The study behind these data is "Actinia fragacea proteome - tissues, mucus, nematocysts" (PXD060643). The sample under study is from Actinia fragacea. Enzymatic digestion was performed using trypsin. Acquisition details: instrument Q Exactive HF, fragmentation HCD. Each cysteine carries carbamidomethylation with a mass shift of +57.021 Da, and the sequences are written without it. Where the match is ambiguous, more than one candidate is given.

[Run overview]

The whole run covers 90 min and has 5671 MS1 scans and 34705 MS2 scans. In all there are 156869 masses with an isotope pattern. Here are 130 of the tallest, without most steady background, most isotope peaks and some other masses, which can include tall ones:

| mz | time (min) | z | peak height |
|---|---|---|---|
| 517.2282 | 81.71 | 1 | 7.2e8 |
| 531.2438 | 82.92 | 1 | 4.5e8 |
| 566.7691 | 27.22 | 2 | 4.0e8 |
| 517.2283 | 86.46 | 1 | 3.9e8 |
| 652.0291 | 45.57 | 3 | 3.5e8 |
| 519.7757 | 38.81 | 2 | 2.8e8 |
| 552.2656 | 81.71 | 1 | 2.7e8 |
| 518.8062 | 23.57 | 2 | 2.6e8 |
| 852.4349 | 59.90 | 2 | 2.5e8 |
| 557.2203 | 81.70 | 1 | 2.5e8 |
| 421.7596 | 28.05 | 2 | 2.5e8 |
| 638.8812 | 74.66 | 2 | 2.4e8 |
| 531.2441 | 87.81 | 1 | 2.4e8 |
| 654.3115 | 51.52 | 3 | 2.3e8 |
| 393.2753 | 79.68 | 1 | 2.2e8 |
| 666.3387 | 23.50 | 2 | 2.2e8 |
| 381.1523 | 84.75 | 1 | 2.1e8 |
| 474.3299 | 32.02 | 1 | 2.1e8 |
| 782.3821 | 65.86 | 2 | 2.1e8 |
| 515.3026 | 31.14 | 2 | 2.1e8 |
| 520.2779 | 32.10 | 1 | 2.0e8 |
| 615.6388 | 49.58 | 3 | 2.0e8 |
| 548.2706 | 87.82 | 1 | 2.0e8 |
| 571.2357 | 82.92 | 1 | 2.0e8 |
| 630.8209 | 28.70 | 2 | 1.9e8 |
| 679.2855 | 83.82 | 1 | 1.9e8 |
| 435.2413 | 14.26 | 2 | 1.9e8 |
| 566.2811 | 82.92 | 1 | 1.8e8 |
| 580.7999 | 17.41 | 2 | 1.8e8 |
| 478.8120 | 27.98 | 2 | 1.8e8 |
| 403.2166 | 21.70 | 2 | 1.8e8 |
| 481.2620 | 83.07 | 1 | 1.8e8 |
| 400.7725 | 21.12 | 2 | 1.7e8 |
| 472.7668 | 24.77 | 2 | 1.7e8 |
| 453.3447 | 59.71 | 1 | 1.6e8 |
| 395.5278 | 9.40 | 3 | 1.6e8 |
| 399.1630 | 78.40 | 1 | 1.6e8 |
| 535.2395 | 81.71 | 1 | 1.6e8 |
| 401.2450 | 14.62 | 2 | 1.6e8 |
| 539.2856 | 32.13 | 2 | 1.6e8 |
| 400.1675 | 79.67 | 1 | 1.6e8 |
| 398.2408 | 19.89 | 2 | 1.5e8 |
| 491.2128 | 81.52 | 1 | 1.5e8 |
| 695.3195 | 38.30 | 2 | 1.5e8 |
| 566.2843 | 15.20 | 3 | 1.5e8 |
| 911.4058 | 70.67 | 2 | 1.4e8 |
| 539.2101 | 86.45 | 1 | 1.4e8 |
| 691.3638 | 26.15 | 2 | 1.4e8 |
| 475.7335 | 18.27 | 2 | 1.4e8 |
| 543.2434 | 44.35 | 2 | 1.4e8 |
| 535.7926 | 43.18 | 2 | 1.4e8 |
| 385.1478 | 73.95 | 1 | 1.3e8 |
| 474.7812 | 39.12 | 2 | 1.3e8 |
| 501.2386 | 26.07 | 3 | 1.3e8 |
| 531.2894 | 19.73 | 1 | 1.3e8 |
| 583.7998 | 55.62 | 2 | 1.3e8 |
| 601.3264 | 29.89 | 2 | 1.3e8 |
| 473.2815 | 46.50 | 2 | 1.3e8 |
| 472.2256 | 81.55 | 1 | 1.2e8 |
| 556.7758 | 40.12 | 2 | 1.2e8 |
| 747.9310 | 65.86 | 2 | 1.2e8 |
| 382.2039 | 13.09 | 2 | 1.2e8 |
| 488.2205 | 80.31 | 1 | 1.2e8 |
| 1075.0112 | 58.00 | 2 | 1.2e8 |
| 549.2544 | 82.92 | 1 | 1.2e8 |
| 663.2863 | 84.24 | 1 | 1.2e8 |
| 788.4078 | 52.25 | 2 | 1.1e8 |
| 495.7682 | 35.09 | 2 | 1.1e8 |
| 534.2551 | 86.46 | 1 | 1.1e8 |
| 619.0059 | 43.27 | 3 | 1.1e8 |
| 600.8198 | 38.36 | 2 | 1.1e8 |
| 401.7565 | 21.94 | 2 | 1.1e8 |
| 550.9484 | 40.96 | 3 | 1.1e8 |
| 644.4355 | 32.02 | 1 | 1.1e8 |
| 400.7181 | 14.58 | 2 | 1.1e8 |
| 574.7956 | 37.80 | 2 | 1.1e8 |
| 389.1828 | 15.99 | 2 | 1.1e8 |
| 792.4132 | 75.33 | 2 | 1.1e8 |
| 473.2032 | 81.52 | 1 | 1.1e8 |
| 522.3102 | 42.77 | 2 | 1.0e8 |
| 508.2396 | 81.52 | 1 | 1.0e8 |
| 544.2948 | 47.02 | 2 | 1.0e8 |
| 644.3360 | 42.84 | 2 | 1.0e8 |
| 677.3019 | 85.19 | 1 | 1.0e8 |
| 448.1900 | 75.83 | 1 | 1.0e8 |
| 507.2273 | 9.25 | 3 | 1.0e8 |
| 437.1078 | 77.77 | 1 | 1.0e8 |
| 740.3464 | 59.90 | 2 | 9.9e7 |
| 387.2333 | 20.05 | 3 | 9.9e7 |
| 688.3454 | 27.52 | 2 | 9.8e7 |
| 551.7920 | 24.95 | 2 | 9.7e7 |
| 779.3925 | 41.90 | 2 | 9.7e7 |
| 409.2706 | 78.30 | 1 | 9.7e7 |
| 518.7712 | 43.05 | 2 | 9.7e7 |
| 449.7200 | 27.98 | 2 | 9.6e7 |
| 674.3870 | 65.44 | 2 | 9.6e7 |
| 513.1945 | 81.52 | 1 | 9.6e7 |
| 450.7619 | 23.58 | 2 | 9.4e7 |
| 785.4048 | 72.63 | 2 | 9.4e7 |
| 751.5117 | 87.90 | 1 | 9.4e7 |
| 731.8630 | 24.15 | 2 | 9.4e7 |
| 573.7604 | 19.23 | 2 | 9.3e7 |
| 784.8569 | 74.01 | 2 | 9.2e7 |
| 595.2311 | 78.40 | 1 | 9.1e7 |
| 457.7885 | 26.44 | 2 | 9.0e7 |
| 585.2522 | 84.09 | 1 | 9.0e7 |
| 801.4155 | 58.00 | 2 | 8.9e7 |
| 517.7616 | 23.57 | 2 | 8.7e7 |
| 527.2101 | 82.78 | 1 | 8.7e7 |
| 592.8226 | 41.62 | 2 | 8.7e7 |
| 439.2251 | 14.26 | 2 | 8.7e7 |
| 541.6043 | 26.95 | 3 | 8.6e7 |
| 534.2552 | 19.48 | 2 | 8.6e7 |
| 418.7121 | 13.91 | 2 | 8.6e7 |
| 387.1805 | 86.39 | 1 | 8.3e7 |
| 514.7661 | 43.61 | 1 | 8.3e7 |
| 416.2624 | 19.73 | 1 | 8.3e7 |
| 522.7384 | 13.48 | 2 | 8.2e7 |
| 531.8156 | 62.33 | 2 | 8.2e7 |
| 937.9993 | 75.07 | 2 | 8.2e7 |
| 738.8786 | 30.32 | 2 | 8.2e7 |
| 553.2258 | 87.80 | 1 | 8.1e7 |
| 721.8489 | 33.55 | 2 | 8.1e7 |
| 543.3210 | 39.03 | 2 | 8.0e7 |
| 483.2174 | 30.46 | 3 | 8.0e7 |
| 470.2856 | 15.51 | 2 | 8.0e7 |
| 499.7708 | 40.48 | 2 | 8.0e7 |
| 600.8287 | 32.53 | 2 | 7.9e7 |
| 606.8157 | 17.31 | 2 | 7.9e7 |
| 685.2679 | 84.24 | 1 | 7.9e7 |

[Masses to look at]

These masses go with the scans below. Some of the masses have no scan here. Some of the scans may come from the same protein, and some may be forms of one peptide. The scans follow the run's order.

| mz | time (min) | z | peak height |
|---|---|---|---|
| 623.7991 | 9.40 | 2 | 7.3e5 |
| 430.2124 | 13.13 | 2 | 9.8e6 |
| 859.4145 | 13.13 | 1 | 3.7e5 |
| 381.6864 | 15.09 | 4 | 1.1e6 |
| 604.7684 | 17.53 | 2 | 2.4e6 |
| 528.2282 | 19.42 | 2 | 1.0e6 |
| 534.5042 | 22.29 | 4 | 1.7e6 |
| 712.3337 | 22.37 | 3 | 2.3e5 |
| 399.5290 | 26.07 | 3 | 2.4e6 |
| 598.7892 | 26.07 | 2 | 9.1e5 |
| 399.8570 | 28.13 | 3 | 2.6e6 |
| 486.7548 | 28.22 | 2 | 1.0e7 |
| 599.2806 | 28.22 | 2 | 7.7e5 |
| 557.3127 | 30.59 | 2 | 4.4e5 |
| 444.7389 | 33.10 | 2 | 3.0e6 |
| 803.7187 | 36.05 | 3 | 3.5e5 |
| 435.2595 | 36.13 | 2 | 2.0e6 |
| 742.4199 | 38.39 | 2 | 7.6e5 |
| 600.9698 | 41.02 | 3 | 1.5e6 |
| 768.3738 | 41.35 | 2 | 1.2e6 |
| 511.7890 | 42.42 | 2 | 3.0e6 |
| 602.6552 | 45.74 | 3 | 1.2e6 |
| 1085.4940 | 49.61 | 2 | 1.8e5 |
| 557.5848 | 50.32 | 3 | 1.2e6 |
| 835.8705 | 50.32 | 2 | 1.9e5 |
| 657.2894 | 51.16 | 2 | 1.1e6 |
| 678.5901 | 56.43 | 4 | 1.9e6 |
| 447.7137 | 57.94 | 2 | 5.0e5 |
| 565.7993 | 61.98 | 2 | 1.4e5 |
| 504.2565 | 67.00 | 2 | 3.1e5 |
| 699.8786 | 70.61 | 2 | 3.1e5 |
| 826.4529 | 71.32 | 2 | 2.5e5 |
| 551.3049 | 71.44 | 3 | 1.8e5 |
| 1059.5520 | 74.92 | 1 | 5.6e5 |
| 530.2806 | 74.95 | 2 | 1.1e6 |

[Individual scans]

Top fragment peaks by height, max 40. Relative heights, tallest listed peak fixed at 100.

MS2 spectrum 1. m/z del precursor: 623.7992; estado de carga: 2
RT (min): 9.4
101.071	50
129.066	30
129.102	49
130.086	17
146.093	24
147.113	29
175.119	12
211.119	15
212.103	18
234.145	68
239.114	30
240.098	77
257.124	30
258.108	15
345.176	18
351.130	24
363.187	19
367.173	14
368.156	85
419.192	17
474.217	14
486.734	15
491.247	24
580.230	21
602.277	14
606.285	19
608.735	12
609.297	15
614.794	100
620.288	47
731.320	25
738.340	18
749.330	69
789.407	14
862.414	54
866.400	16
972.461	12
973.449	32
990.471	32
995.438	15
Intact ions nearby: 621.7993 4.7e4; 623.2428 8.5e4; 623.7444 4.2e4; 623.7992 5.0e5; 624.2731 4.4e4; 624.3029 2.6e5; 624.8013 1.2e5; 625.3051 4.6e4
Best match: QQQLEEQESK
Match probability: 99%
Alternative assignments: n/a
Protein: Cysteine--tRNA ligase, cytoplasmic (LOC116294167, A0A6P8HY84, Actinia tenebrosa)
Ion assignments: 101.071: a1 | 129.102: y1-H2O | 130.086: y1-NH3 | 147.113: y1 | 234.145: y2 | 239.114: b2-H2O | 240.098: b2-NH3 | 257.124: b2 | 258.108: int. EQ | 345.176: y3-H2O | 363.187: y3 | 367.173: b3-H2O | 368.156: b3-NH3 | 474.217: y4-NH3 | 486.734: y8-H2O++ | 491.247: y4 | 602.277: y5-H2O | 609.297: b5-H2O | 614.794: precursor-H2O++ | 620.288: y5 | 731.320: y6-H2O | 738.340: b6-H2O | 749.330: y6 | 862.414: y7 | 866.400: b7-H2O | 972.461: y8-H2O | 973.449: y8-NH3 | 990.471: y8 | 995.438: b8-H2O

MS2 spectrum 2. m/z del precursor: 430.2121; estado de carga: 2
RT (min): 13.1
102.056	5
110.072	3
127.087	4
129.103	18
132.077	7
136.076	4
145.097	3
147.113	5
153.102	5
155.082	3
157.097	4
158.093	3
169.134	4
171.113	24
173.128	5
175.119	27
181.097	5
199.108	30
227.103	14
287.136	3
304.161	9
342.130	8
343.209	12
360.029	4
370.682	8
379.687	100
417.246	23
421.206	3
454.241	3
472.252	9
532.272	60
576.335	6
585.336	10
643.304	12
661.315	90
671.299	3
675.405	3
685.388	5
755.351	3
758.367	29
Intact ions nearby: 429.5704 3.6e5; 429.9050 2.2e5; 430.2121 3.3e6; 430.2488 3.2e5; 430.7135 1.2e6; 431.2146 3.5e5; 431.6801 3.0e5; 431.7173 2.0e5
Best match: TPEDIER
Match probability: 99%
Alternative assignments: n/a
Protein: Endoplasmic reticulum chaperone BIP (LOC116298213, A0A6P8IAZ2, Actinia tenebrosa)
Ion assignments: 102.056: imm(E) | 158.093: y1-NH3 | 171.113: a2 | 175.119: y1 | 181.097: b2-H2O | 199.108: b2 | 227.103: int. PE | 287.136: y2-NH3 | 304.161: y2 | 342.130: int. PED | 370.682: y6-H2O++ | 379.687: y6++ | 417.246: y3 | 421.206: precursor-H2O++ | 532.272: y4 | 643.304: y5-H2O | 661.315: y5 | 758.367: y6

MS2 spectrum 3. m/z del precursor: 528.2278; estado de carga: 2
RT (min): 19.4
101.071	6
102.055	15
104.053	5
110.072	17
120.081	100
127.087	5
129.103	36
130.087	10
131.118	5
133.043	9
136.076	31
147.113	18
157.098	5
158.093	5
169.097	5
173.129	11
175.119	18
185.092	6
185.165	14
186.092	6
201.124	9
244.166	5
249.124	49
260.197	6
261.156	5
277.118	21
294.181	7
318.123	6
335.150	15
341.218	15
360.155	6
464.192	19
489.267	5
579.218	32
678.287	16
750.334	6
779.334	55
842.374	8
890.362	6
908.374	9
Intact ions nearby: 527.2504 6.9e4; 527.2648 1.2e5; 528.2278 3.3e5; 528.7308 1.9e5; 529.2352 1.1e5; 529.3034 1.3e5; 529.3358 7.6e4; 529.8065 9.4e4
Best match: FETVEDCR
Match probability: 98%
Alternative assignments: n/a
Protein: Actinia tenebrosa protease inhibitors (A0A6P8HC43, Actinia tenebrosa)
Ion assignments: 102.055: imm(E) | 120.081: imm(F) | 133.043: imm(C(cam)) | 158.093: y1-NH3 | 173.129: int. TV-CO | 175.119: y1 | 201.124: int. TV | 249.124: a2 | 277.118: b2 | 318.123: y2-NH3 | 335.150: y2 | 360.155: b3-H2O | 579.218: y4 | 678.287: y5 | 779.334: y6 | 890.362: y7-H2O | 908.374: y7

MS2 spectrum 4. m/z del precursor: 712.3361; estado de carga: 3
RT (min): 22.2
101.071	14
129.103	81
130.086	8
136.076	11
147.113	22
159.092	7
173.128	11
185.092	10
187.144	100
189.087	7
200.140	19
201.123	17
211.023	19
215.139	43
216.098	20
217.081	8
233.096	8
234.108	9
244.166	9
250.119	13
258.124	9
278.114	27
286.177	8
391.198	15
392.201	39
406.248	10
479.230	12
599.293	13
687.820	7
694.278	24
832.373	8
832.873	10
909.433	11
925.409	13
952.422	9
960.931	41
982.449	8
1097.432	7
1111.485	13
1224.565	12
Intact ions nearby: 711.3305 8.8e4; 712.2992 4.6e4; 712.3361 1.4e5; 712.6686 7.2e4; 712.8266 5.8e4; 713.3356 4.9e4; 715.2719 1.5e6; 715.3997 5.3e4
Best match: TIAWMDKNHEASTEDMKK
Match probability: 90%
Alternative assignments: n/a
Protein: Endoplasmic reticulum chaperone BIP (LOC116298213, A0A6P8IAZ2, Actinia tenebrosa)
Ion assignments: 129.103: y1-H2O | 130.086: y1-NH3 | 147.113: y1 | 159.092: imm(W) | 187.144: a2 | 215.139: b2 | 286.177: b3 | 406.248: y3 | 832.373: y14++ | 832.873: y14++ M+1 | 909.433: y8 | 925.409: y15++ | 952.422: y16-NH3++ | 960.931: y16++

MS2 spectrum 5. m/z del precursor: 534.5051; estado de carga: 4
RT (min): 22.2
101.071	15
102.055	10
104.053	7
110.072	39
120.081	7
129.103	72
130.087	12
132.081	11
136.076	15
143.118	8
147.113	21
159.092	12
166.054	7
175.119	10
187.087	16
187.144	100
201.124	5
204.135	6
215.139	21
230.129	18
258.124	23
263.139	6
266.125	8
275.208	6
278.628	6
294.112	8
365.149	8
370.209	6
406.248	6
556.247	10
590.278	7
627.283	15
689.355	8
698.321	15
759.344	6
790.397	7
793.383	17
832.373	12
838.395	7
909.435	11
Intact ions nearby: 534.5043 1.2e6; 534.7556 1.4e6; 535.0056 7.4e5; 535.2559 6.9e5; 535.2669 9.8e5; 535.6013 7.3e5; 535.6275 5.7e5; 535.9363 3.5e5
Same neutral mass as scan 4, in a different charge state and at about the same time. Recurring here: scan 4's b2, y1, y3, y8 and y14++.
Best match: TIAWMDKNHEASTEDMKK
Match probability: 90%
Alternative assignments: n/a
Protein: Endoplasmic reticulum chaperone BIP (LOC116298213, A0A6P8IAZ2, Actinia tenebrosa)
Ion assignments: 102.055: imm(E) | 104.053: imm(M) | 110.072: imm(H) | 129.103: y1-H2O | 130.087: y1-NH3 | 147.113: y1 | 159.092: imm(W) | 187.144: a2 | 215.139: b2 | 230.129: int. AW-CO | 258.124: int. AW | 275.208: y2 | 406.248: y3 | 832.373: y14++ | 838.395: y7 | 909.435: y8
Looks chimeric with: HQLVEADIAAHEDR, charge 3, m/z 535.27; its peaks: 175.119: y1 | 266.125: b2 | 556.247: y4 | 627.283: y5 | 698.321: y6 | 793.383: b7

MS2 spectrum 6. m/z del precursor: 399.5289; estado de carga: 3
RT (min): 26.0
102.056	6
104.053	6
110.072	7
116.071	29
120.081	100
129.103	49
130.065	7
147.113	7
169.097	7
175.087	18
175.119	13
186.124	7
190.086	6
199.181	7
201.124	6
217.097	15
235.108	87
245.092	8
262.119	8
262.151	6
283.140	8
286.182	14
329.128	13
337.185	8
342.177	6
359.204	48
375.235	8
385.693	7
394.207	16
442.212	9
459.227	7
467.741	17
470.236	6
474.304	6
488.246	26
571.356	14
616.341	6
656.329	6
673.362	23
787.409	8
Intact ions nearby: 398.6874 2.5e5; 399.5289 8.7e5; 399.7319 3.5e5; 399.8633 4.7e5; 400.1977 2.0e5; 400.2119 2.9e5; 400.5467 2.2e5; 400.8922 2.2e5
Best match: DFFNGKEPSR
Match probability: 99%
Alternative assignments: n/a
Protein: Endoplasmic reticulum chaperone BIP (LOC116298213, A0A6P8IAZ2, Actinia tenebrosa)
Ion assignments: 102.056: imm(E) | 120.081: imm(F) | 175.119: y1 | 186.124: int. GK | 235.108: a2 | 245.092: b2-H2O | 262.119: int. FN | 262.151: y2 | 337.185: y6++ | 342.177: y3-NH3 | 359.204: y3 | 385.693: y7-NH3++ | 394.207: y7++ | 459.227: y8-NH3++ | 467.741: y8++ | 470.236: y4-H2O | 488.246: y4 | 616.341: y5 | 673.362: y6 | 787.409: y7

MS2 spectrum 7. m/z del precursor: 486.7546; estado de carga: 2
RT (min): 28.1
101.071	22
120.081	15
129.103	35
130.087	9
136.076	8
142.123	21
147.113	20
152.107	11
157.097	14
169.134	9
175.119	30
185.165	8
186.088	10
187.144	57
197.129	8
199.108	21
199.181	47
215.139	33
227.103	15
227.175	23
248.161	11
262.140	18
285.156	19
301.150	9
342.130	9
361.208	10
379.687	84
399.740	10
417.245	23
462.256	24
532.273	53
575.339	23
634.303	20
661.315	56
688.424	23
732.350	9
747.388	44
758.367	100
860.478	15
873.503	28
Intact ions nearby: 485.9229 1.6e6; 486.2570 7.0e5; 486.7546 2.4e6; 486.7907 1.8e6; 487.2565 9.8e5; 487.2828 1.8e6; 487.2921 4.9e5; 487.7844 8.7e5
Relative to scan 2, the neutral mass is about 113.08 Da heavier. The peaks in common include scan 2's y1, y3, y4, y5, y6 and y6++.
Best match: LTPEDIER
Match probability: 99%
Alternative assignments: n/a
Protein: Endoplasmic reticulum chaperone BIP (LOC116298213, A0A6P8IAZ2, Actinia tenebrosa)
Ion assignments: 175.119: y1 | 187.144: a2 | 197.129: b2-H2O | 199.108: int. TP | 215.139: b2 | 227.103: int. PE | 342.130: int. PED | 379.687: y6++ | 417.245: y3 | 532.273: y4 | 661.315: y5 | 758.367: y6

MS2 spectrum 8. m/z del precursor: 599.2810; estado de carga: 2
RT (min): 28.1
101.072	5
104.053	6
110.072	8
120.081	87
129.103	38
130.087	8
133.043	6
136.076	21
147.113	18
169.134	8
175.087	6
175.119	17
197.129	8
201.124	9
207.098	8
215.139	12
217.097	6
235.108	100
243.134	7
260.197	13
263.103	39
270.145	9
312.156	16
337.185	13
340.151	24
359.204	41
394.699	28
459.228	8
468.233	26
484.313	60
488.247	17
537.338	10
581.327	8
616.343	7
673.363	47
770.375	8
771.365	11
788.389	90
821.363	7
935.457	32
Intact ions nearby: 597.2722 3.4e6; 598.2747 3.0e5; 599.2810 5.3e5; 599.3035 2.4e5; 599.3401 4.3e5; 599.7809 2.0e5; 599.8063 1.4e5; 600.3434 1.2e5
Against scan 6, the neutral mass is about 0.98 Da heavier. The peaks in common include that scan's y1, y3, y4, y5, y6 and y6++. Moved by the same mass, divided by the ion's charge: scan 6's y7 to 788.389, y7++ to 394.699, y8++ to 468.233.
Best match: DFFN[+0.9840]GKEPSR
Match probability: 99%
Alternative assignments: n/a
Protein: Endoplasmic reticulum chaperone BIP (LOC116298213, A0A6P8IAZ2, Actinia tenebrosa)
Ion assignments: 120.081: imm(F) | 175.119: y1 | 235.108: a2 | 263.103: b2 | 337.185: y6++ | 359.204: y3 | 394.699: y7++ | 459.228: y8-H2O++ | 468.233: y8++ | 488.247: y4 | 616.343: y5 | 673.363: y6 | 770.375: y7-H2O | 771.365: y7-NH3 | 788.389: y7 | 935.457: y8

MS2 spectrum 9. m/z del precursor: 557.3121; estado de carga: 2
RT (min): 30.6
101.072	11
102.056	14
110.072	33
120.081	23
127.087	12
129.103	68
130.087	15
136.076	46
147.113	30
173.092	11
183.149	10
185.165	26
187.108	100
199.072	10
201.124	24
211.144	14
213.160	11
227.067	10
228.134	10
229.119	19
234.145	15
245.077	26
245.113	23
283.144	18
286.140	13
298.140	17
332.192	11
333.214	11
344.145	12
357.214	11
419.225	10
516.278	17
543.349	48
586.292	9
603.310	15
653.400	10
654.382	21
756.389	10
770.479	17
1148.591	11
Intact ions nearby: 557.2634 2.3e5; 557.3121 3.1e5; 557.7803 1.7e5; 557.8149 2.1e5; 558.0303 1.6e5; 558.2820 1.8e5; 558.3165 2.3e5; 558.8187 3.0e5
Best match: EDVVQPIVSK
Match probability: 99%
Alternative assignments: n/a
Protein: Endoplasmic reticulum chaperone BIP (LOC116298213, A0A6P8IAZ2, Actinia tenebrosa)
Ion assignments: 101.072: imm(Q) | 102.056: a1 | 129.103: y1-H2O | 130.087: y1-NH3 | 147.113: y1 | 227.067: b2-H2O | 234.145: y2 | 245.077: b2 | 333.214: y3 | 344.145: b3 | 543.349: y5 | 653.400: y6-H2O | 654.382: y6-NH3 | 770.479: y7

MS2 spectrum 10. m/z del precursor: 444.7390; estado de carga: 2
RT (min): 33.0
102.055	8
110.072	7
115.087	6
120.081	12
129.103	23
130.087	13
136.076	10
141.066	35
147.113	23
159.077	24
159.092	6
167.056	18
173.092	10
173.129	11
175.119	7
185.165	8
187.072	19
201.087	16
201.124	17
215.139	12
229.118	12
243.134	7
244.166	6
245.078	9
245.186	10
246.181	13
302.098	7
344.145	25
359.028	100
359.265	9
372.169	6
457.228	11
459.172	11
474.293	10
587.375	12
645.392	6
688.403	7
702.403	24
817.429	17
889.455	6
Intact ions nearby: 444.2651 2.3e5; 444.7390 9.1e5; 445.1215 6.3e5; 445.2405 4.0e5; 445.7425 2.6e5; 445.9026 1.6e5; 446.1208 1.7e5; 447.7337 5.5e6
Best match: ADDLDLVK
Match probability: 99%
Alternative assignments: n/a
Protein: Nucleobindin-2-like (LOC116300255, A0A6P8IEY0, Actinia tenebrosa)
Ion assignments: 129.103: y1-H2O | 130.087: y1-NH3 | 147.113: y1 | 159.077: a2 | 187.072: b2 | 246.181: y2 | 302.098: b3 | 344.145: int. DDL | 359.265: y3 | 457.228: int. DLDL | 459.172: int. DDLD | 474.293: y4 | 587.375: y5 | 702.403: y6 | 817.429: y7

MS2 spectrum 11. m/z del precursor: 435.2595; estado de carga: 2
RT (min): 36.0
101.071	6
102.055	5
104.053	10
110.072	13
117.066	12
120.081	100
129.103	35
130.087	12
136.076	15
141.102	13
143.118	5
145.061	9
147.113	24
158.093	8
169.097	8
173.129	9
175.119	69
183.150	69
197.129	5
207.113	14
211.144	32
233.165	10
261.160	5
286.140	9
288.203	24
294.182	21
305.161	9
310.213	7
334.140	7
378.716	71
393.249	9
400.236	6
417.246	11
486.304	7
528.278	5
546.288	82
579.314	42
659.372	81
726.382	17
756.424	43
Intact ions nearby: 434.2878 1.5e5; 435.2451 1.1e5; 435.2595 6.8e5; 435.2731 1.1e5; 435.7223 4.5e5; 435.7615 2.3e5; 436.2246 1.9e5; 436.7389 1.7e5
Best match: LPIEELR
Match probability: 99%
Alternative assignments: n/a
Protein: Endophilin-A3-like (LOC116296801, A0A6P8HZC3, Actinia tenebrosa)
Ion assignments: 102.055: imm(E) | 158.093: y1-NH3 | 175.119: y1 | 183.150: a2 | 211.144: b2 | 288.203: y2 | 378.716: y6++ | 417.246: y3 | 528.278: y4-H2O | 546.288: y4 | 659.372: y5 | 756.424: y6

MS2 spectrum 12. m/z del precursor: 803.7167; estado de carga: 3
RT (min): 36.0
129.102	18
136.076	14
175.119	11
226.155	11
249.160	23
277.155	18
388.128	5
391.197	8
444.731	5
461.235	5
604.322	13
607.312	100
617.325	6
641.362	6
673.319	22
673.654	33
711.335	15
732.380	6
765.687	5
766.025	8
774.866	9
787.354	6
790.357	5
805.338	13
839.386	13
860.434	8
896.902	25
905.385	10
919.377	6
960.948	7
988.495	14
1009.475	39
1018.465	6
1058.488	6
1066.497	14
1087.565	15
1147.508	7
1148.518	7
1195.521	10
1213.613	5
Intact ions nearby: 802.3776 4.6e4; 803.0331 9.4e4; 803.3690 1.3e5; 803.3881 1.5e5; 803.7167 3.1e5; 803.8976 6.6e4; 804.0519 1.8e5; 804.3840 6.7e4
Best match: LYNPKDEGYDPVERDEEIAR picked at isotope +1
Match probability: 99%
Alternative assignments: n/a
Protein: Nucleobindin-2-like (LOC116300255, A0A6P8IEY0, Actinia tenebrosa)
Ion assignments: 136.076: imm(Y) | 175.119: y1 | 226.155: int. PK | 249.160: a2 | 277.155: b2 | 391.197: b3 | 444.731: y7++ | 607.312: y10++ | 617.325: y5 | 673.319: y17+++ | 673.654: y17+++ M+1 | 711.335: y18+++ | 765.687: y19+++ | 766.025: y19+++ M+1 | 774.866: y13++ | 839.386: y14++ | 896.902: y15++ | 1009.475: y17++ | 1066.497: y18++ | 1195.521: b10 | 1213.613: y10

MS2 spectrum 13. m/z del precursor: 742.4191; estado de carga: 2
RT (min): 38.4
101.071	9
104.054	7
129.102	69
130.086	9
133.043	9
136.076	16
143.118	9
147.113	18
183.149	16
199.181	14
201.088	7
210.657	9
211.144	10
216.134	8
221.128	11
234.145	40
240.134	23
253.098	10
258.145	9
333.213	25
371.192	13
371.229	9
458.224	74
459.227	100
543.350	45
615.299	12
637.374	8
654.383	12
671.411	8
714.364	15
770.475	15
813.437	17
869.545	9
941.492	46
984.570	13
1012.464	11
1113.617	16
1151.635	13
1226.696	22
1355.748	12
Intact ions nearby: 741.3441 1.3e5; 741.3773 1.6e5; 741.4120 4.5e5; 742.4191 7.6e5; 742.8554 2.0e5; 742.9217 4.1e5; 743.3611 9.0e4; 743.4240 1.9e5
Compared with scan 9, the neutral mass is about 370.21 Da heavier. Recurring here: scan 9's y1, y2, y3, y5 and y7. Shifted by that mass: scan 9's b2 to 615.299 (b5 here), b3 to 714.364 (b6 here).
Best match: KELEDVVQPIVSK
Match probability: 90%
Alternative assignments: n/a
Protein: Endoplasmic reticulum chaperone BIP (LOC116298213, A0A6P8IAZ2, Actinia tenebrosa)
Ion assignments: 101.071: imm(Q) | 129.102: y1-H2O | 130.086: y1-NH3 | 147.113: y1 | 183.149: int. PI-CO | 211.144: int. PI | 216.134: y2-H2O | 234.145: y2 | 240.134: b2-H2O | 258.145: b2 | 333.213: y3 | 371.229: b3 | 543.350: y5 | 615.299: b5 | 654.383: y6-NH3 | 671.411: y6 | 714.364: b6 | 770.475: y7 | 813.437: b7 | 869.545: y8 | 941.492: b8 | 984.570: y9 | 1113.617: y10 | 1151.635: b10 | 1226.696: y11 | 1355.748: y12

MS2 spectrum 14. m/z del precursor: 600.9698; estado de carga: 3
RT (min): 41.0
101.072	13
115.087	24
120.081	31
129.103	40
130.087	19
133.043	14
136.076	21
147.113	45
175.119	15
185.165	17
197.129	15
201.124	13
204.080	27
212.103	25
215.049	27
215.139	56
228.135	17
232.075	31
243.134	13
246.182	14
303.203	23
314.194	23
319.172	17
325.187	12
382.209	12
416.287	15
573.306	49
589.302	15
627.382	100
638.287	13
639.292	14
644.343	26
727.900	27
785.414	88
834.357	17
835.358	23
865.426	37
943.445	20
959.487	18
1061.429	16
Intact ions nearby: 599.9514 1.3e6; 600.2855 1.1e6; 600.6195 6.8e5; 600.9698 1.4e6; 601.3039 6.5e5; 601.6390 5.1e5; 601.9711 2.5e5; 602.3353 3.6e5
Best match: ACDNLRDESLPNLGVK
Match probability: 99%
Alternative assignments: n/a
Protein: Cysteine--tRNA ligase, cytoplasmic (LOC116294167, A0A6P8HY84, Actinia tenebrosa)
Ion assignments: 129.103: y1-H2O | 130.087: y1-NH3 | 133.043: imm(C(cam)) | 147.113: y1 | 201.124: int. SL | 204.080: a2 | 212.103: int. PN | 228.135: int. NL | 232.075: b2 | 246.182: y2 | 303.203: y3 | 314.194: y6++ | 325.187: int. LPN | 382.209: int. PNLG | 416.287: y4 | 627.382: y6 | 727.900: y13++ | 785.414: y14++ | 865.426: y15++ | 1061.429: b9

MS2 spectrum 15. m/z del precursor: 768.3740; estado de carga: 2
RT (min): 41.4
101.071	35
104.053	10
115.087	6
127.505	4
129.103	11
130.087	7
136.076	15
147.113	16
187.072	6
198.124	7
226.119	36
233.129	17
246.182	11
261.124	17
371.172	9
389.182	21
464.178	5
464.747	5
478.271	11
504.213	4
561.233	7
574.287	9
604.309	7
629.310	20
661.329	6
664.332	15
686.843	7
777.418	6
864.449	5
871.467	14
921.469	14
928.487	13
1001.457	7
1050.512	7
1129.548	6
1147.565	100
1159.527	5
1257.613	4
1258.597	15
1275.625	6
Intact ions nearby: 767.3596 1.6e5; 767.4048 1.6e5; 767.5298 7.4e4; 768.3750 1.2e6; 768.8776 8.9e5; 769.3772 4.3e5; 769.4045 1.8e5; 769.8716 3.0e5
Best match: YPQPEGSLGETMVK
Match probability: 99%
Alternative assignments: n/a
Protein: Endophilin-A3-like (LOC116296801, A0A6P8HZC3, Actinia tenebrosa)
Ion assignments: 101.071: imm(Q) | 104.053: imm(M) | 129.103: y1-H2O | 130.087: y1-NH3 | 136.076: imm(Y) | 147.113: y1 | 187.072: int. EG | 198.124: int. PQ-CO | 226.119: int. PQ | 233.129: a2 | 246.182: y2 | 261.124: b2 | 371.172: b3-H2O | 389.182: b3 | 478.271: y4 | 574.287: y11++ | 629.310: y12-H2O++ | 664.332: y6 | 686.843: y13++ | 777.418: y7 | 864.449: y8 | 921.469: y9 | 1050.512: y10 | 1129.548: y11-H2O | 1147.565: y11 | 1159.527: b11 | 1257.613: y12-H2O | 1258.597: y12-NH3 | 1275.625: y12

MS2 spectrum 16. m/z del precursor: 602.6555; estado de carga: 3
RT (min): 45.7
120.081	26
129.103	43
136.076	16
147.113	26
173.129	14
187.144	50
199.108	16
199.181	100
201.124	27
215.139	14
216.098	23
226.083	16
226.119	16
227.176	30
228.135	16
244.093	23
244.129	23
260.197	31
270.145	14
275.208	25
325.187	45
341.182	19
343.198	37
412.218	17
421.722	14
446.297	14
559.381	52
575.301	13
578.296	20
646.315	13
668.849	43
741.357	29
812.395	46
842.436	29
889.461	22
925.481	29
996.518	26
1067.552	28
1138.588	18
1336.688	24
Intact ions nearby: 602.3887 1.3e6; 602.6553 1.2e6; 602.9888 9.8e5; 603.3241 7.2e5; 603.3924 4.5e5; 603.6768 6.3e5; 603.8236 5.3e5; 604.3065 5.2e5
Best match: IINEPTAAAIAYGMDKK
Match probability: 99%
Alternative assignments: n/a
Protein: Endoplasmic reticulum chaperone BIP (LOC116298213, A0A6P8IAZ2, Actinia tenebrosa)
Ion assignments: 129.103: y1-H2O | 136.076: imm(Y) | 147.113: y1 | 199.108: int. PT | 199.181: a2 | 216.098: int. NE-CO | 226.083: int. NE-H2O | 227.176: b2 | 228.135: int. IN | 244.093: int. NE | 244.129: int. DK | 270.145: int. PTA | 275.208: y2 | 341.182: int. PTAA | 412.218: int. PTAAA | 578.296: y5 | 668.849: y13++ | 741.357: y6 | 812.395: y7 | 925.481: y8 | 996.518: y9 | 1067.552: y10 | 1138.588: y11 | 1336.688: y13

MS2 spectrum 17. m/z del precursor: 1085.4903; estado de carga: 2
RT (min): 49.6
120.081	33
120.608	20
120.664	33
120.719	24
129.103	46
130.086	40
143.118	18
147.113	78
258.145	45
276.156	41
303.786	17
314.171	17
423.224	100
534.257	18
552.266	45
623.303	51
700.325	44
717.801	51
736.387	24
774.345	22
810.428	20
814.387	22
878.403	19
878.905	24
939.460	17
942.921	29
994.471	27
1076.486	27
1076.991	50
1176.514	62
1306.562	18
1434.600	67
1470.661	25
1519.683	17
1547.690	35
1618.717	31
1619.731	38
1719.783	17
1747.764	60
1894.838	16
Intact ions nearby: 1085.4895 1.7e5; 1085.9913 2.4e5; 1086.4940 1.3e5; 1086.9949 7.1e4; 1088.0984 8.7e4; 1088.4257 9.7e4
Best match: unknown

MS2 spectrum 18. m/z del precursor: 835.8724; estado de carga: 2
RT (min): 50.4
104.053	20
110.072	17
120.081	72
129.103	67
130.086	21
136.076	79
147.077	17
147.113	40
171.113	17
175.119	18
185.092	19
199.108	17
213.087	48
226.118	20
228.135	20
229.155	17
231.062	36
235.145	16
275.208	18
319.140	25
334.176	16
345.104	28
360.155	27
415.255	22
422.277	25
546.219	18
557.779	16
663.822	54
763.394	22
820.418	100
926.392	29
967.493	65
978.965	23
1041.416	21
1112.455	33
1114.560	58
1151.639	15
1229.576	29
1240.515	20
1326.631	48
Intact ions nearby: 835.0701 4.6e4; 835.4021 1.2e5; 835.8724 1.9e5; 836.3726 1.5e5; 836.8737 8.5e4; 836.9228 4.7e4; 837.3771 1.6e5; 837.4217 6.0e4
Best match: DDNPDFFGPEDFKK
Match probability: 99%
Alternative assignments: n/a
Protein: Nucleobindin-2-like (LOC116300255, A0A6P8IEY0, Actinia tenebrosa)
Ion assignments: 120.081: imm(F) | 129.103: y1-H2O | 130.086: y1-NH3 | 147.113: y1 | 185.092: int. PD-CO | 213.087: int. PD | 231.062: b2 | 275.208: y2 | 345.104: b3 | 360.155: int. PDF | 422.277: y3 | 557.779: y9++ | 663.822: y11++ | 763.394: y6 | 820.418: y7 | 967.493: y8 | 1114.560: y9 | 1229.576: y10 | 1326.631: y11

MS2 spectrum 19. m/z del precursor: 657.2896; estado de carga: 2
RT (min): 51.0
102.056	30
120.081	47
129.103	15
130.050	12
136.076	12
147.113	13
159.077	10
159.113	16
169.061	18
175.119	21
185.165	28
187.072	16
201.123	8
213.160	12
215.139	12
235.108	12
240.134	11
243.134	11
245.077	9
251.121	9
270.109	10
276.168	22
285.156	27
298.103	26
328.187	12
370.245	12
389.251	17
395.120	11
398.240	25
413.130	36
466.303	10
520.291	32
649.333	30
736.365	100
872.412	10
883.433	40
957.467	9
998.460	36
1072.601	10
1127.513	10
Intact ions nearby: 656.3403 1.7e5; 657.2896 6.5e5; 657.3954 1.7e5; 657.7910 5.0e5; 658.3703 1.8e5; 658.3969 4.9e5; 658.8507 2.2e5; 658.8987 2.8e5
Best match: EGEDFSEMLTR
Match probability: 99%
Alternative assignments: n/a
Protein: Endoplasmic reticulum chaperone BIP (LOC116298213, A0A6P8IAZ2, Actinia tenebrosa)
Ion assignments: 102.056: a1 | 120.081: imm(F) | 159.077: a2 | 169.061: b2-H2O | 175.119: y1 | 187.072: b2 | 215.139: int. LT | 235.108: int. FS | 245.077: int. ED | 276.168: y2 | 298.103: b3-H2O | 389.251: y3 | 413.130: b4-H2O | 520.291: y4 | 649.333: y5 | 736.365: y6 | 883.433: y7 | 998.460: y8 | 1127.513: y9

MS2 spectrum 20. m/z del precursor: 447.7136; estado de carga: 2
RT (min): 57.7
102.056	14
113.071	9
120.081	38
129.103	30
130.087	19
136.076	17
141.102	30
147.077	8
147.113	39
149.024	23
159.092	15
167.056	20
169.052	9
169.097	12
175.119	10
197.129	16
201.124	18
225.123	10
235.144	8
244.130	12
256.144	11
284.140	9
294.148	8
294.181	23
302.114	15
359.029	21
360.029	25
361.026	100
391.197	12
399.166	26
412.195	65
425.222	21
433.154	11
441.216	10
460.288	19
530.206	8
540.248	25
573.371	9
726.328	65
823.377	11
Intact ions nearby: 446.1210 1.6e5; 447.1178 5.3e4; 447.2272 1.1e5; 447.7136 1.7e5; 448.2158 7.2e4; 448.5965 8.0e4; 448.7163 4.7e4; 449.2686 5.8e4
Best match: APWDMFK
Match probability: 99%
Alternative assignments: n/a
Protein: Cysteine--tRNA ligase, cytoplasmic (LOC116294167, A0A6P8HY84, Actinia tenebrosa)
Ion assignments: 120.081: imm(F) | 129.103: y1-H2O | 130.087: y1-NH3 | 141.102: a2 | 147.113: y1 | 159.092: imm(W) | 169.097: b2 | 256.144: int. PW-CO | 284.140: int. PW | 294.181: y2 | 302.114: int. WD | 399.166: int. PWD | 412.195: y6++ | 425.222: y3 | 433.154: int. WDM | 530.206: int. PWDM | 540.248: y4 | 726.328: y5 | 823.377: y6

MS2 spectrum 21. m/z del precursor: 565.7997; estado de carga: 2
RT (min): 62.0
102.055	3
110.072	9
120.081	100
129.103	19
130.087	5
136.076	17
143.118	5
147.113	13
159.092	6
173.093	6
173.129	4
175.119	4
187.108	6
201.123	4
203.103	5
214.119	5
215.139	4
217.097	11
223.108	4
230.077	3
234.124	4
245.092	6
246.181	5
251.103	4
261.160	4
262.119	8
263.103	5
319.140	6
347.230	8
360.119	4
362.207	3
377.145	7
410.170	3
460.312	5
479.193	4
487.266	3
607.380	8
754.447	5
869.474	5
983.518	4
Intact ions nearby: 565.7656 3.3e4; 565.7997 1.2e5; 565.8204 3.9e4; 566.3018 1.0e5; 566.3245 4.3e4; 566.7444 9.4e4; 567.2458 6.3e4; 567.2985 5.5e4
Best match: FNDFFLTVK
Match probability: 99%
Alternative assignments: n/a
Protein: Cysteine--tRNA ligase, cytoplasmic (LOC116294167, A0A6P8HY84, Actinia tenebrosa)
Ion assignments: 120.081: imm(F) | 129.103: y1-H2O | 130.087: y1-NH3 | 147.113: y1 | 173.129: int. TV-CO | 201.123: int. TV | 215.139: int. LT | 230.077: int. ND | 234.124: a2 | 245.092: b2-NH3 | 246.181: y2 | 261.160: int. FL | 262.119: b2 | 263.103: int. DF | 347.230: y3 | 360.119: b3-NH3 | 362.207: int. FLT | 377.145: b3 | 410.170: int. DFF | 460.312: y4 | 607.380: y5 | 754.447: y6 | 869.474: y7 | 983.518: y8

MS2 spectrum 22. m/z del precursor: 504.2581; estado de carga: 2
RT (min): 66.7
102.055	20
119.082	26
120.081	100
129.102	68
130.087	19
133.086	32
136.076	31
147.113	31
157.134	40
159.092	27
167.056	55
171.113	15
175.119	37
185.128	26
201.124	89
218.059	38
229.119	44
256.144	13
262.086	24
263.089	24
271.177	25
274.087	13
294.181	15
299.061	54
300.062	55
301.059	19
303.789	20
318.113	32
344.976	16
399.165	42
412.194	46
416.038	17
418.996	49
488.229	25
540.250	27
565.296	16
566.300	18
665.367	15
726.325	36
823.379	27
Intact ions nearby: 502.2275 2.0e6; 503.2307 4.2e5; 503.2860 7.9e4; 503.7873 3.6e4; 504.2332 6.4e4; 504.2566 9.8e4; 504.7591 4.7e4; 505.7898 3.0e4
Compared with scan 20, this peptide measures about 113.09 Da heavier. Shared peaks include that scan's y1, y2, y4, y5, y6 and y6++.
Best match: IAPWDMFK
Match probability: 99%
Alternative assignments: n/a
Protein: Cysteine--tRNA ligase, cytoplasmic (LOC116294167, A0A6P8HY84, Actinia tenebrosa)
Ion assignments: 120.081: imm(F) | 129.102: y1-H2O | 130.087: y1-NH3 | 147.113: y1 | 157.134: a2 | 159.092: imm(W) | 185.128: b2 | 294.181: y2 | 399.165: int. PWD | 412.194: y6++ | 540.250: y4 | 726.325: y5 | 823.379: y6

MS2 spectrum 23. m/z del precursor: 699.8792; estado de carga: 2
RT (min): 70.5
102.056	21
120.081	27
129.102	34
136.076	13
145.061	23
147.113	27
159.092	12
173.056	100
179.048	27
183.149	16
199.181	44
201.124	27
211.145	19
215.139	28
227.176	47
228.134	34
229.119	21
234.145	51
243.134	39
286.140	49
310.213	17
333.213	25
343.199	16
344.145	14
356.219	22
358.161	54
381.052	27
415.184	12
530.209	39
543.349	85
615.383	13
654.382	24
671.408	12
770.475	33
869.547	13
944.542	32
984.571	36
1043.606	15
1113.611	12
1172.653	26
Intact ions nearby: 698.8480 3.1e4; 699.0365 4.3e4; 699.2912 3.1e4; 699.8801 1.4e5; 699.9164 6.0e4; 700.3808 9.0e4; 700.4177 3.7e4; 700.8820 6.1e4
Against scan 13, this peptide measures about 85.08 Da lighter. Shared peaks include scan 13's y2, y3, y5, y6, y7, y8, y9 and y10. Moved by the same mass: that scan's b5 to 530.209 (b4 here).
Best match: [+43.0058]-ELEDVVQPIVSK
Match probability: 90%
Alternative assignments: n/a
Protein: Endoplasmic reticulum chaperone BIP (LOC116298213, A0A6P8IAZ2, Actinia tenebrosa)
Ion assignments: 102.056: imm(E) | 129.102: y1-H2O | 145.061: a1 | 147.113: y1 | 173.056: b1 | 183.149: int. PI-CO | 211.145: int. PI | 215.139: int. LE-CO | 228.134: int. VQ | 234.145: y2 | 243.134: int. LE | 286.140: b2 | 310.213: int. PIV | 333.213: y3 | 344.145: int. EDV | 358.161: int. LED | 415.184: b3 | 530.209: b4 | 543.349: y5 | 654.382: y6-NH3 | 671.408: y6 | 770.475: y7 | 869.547: y8 | 984.571: y9 | 1113.611: y10

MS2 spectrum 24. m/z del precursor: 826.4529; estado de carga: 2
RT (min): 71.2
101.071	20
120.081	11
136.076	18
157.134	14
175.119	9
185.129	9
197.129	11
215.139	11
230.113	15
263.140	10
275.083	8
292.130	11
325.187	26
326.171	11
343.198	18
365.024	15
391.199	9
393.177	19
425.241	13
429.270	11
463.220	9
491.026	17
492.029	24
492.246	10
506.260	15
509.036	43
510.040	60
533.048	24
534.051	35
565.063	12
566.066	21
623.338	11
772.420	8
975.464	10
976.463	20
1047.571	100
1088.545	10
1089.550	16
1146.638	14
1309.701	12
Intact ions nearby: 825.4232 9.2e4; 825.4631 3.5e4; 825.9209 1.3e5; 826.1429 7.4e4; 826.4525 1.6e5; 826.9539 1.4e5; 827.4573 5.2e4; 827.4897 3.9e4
Best match: ITQYVPEVVSFIEK
Match probability: 90%
Alternative assignments: n/a
Protein: Cysteine--tRNA ligase, cytoplasmic (LOC116294167, A0A6P8HY84, Actinia tenebrosa)
Ion assignments: 101.071: imm(Q) | 120.081: imm(F) | 136.076: imm(Y) | 197.129: b2-H2O | 215.139: b2 | 325.187: b3-H2O | 326.171: b3-NH3 | 343.198: b3 | 391.199: int. QYV | 393.177: int. TQY | 425.241: int. VPEV | 492.246: int. TQYV | 506.260: b4 | 623.338: y5 | 1047.571: y9 | 1146.638: y10 | 1309.701: y11

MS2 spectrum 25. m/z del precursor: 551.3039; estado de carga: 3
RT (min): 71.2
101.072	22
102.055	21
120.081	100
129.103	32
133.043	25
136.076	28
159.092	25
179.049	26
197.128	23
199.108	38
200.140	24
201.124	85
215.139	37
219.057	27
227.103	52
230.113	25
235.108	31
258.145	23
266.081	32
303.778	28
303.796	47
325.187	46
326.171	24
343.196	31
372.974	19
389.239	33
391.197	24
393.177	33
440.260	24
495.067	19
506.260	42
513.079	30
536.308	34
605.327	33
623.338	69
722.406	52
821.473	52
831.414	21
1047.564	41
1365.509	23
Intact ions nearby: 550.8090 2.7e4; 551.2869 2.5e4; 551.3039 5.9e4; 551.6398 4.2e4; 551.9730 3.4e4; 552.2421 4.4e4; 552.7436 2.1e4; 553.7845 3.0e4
Same neutral mass as scan 24, in a different charge state and at about the same time. Shared peaks include scan 24's b2, b3, b4, y5 and y9.
Best match: ITQYVPEVVSFIEK
Match probability: 99%
Alternative assignments: n/a
Protein: Cysteine--tRNA ligase, cytoplasmic (LOC116294167, A0A6P8HY84, Actinia tenebrosa)
Ion assignments: 101.072: imm(Q) | 102.055: imm(E) | 120.081: imm(F) | 129.103: y1-H2O | 136.076: imm(Y) | 197.128: b2-H2O | 199.108: int. PE-CO | 215.139: b2 | 227.103: int. PE | 230.113: int. TQ | 235.108: int. SF | 258.145: y2-H2O | 325.187: b3-H2O | 326.171: b3-NH3 | 343.196: b3 | 389.239: y3 | 391.197: int. QYV | 393.177: int. TQY | 506.260: b4 | 536.308: y4 | 605.327: b5 | 623.338: y5 | 722.406: y6 | 821.473: y7 | 831.414: b7 | 1047.564: y9

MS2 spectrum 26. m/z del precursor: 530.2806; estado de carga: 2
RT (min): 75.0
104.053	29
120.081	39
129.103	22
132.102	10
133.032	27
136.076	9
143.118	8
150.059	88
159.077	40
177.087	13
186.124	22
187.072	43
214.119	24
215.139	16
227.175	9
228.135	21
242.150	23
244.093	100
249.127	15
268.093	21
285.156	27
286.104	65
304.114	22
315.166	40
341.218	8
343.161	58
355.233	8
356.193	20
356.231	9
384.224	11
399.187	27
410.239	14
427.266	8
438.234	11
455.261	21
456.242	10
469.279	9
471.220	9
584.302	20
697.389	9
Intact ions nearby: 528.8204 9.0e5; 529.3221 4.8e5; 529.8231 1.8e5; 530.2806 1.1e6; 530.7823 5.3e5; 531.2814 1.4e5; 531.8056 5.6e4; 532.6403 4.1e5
Best match: DAGVIAGLNVM
Match probability: 99%
Alternative assignments: n/a
Protein: Endoplasmic reticulum chaperone BIP (LOC116298213, A0A6P8IAZ2, Actinia tenebrosa)
Ion assignments: 104.053: imm(M) | 150.059: y1 | 159.077: a2 | 186.124: int. NV-CO | 187.072: b2 | 214.119: int. NV | 228.135: int. LN | 242.150: int. IAG | 244.093: b3 | 249.127: y2 | 285.156: int. GLN | 315.166: a4 | 341.218: int. AGVI | 343.161: b4 | 355.233: int. IAGL | 356.193: int. AGLN | 384.224: int. GLNV | 438.234: b5-H2O | 456.242: b5 | 584.302: b7 | 697.389: b8

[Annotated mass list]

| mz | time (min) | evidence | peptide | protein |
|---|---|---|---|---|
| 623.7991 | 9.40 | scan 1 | QQQLEEQESK | Cysteine--tRNA ligase, cytoplasmic (A0A6P8HY84) |
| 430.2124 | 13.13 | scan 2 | TPEDIER | Endoplasmic reticulum chaperone BIP (A0A6P8IAZ2) |
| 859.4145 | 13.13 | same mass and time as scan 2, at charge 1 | TPEDIER | Endoplasmic reticulum chaperone BIP (A0A6P8IAZ2) |
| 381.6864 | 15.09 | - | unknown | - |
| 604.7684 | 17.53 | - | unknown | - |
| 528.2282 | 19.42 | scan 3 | FETVEDCR | Actinia tenebrosa protease inhibitors (A0A6P8HC43) |
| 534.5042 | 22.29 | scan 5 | TIAWMDKNHEASTEDMKK | Endoplasmic reticulum chaperone BIP (A0A6P8IAZ2) |
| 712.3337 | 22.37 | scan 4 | TIAWMDKNHEASTEDMKK | Endoplasmic reticulum chaperone BIP (A0A6P8IAZ2) |
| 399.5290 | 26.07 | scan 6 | DFFNGKEPSR | Endoplasmic reticulum chaperone BIP (A0A6P8IAZ2) |
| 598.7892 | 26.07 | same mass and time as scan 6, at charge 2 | DFFNGKEPSR | Endoplasmic reticulum chaperone BIP (A0A6P8IAZ2) |
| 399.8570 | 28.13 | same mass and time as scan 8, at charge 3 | DFFN[+0.9840]GKEPSR | Endoplasmic reticulum chaperone BIP (A0A6P8IAZ2) |
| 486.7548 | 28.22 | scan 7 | LTPEDIER | Endoplasmic reticulum chaperone BIP (A0A6P8IAZ2) |
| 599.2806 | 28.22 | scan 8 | DFFN[+0.9840]GKEPSR | Endoplasmic reticulum chaperone BIP (A0A6P8IAZ2) |
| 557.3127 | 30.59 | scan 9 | EDVVQPIVSK | Endoplasmic reticulum chaperone BIP (A0A6P8IAZ2) |
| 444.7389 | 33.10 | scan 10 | ADDLDLVK | Nucleobindin-2-like (A0A6P8IEY0) |
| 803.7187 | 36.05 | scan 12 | LYNPKDEGYDPVERDEEIAR picked at isotope +1 | Nucleobindin-2-like (A0A6P8IEY0) |
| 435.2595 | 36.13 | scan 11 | LPIEELR | Endophilin-A3-like (A0A6P8HZC3) |
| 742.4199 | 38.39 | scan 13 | KELEDVVQPIVSK | Endoplasmic reticulum chaperone BIP (A0A6P8IAZ2) |
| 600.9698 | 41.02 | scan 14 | ACDNLRDESLPNLGVK | Cysteine--tRNA ligase, cytoplasmic (A0A6P8HY84) |
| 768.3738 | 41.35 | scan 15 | YPQPEGSLGETMVK | Endophilin-A3-like (A0A6P8HZC3) |
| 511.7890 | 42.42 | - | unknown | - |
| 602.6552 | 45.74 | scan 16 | IINEPTAAAIAYGMDKK | Endoplasmic reticulum chaperone BIP (A0A6P8IAZ2) |
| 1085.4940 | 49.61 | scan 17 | unknown | - |
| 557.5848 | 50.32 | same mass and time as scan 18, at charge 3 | DDNPDFFGPEDFKK | Nucleobindin-2-like (A0A6P8IEY0) |
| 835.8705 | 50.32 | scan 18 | DDNPDFFGPEDFKK | Nucleobindin-2-like (A0A6P8IEY0) |
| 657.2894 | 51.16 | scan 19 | EGEDFSEMLTR | Endoplasmic reticulum chaperone BIP (A0A6P8IAZ2) |
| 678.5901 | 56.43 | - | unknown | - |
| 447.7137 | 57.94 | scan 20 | APWDMFK | Cysteine--tRNA ligase, cytoplasmic (A0A6P8HY84) |
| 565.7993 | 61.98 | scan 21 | FNDFFLTVK | Cysteine--tRNA ligase, cytoplasmic (A0A6P8HY84) |
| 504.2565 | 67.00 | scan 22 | IAPWDMFK | Cysteine--tRNA ligase, cytoplasmic (A0A6P8HY84) |
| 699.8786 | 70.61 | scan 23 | [+43.0058]-ELEDVVQPIVSK | Endoplasmic reticulum chaperone BIP (A0A6P8IAZ2) |
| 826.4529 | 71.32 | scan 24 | ITQYVPEVVSFIEK | Cysteine--tRNA ligase, cytoplasmic (A0A6P8HY84) |
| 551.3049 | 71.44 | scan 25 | ITQYVPEVVSFIEK | Cysteine--tRNA ligase, cytoplasmic (A0A6P8HY84) |
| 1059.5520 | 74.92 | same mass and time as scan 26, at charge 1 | DAGVIAGLNVM | Endoplasmic reticulum chaperone BIP (A0A6P8IAZ2) |
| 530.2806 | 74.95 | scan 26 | DAGVIAGLNVM | Endoplasmic reticulum chaperone BIP (A0A6P8IAZ2) |

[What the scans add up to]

- Scans 1, 14, 20, 21, 22, 24 and 25: 6 peptides of Cysteine--tRNA ligase, cytoplasmic (LOC116294167, A0A6P8HY84, Actinia tenebrosa). These scans cover residues 269-282, 484-492, 638-653, 678-687 and 711-718 of its 779 residues.
- Scans 2, 4, 5, 6, 7, 8, 9, 13, 16, 19, 23 and 26: 10 peptides of Endoplasmic reticulum chaperone BIP (LOC116298213, A0A6P8IAZ2, Actinia tenebrosa). These scans cover residues 193-203, 205-221, 321-331, 384-393, 540-547, 608-625 and 628-640 of its 669 residues.
- Scans 10, 12 and 18: 3 peptides of Nucleobindin-2-like (LOC116300255, A0A6P8IEY0, Actinia tenebrosa). These scans cover residues 77-84, 128-141 and 262-281 of its 373 residues.
- Scans 11 and 15: 2 peptides of Endophilin-A3-like (LOC116296801, A0A6P8HZC3, Actinia tenebrosa). These scans cover residues 86-99 and 178-184 of its 352 residues.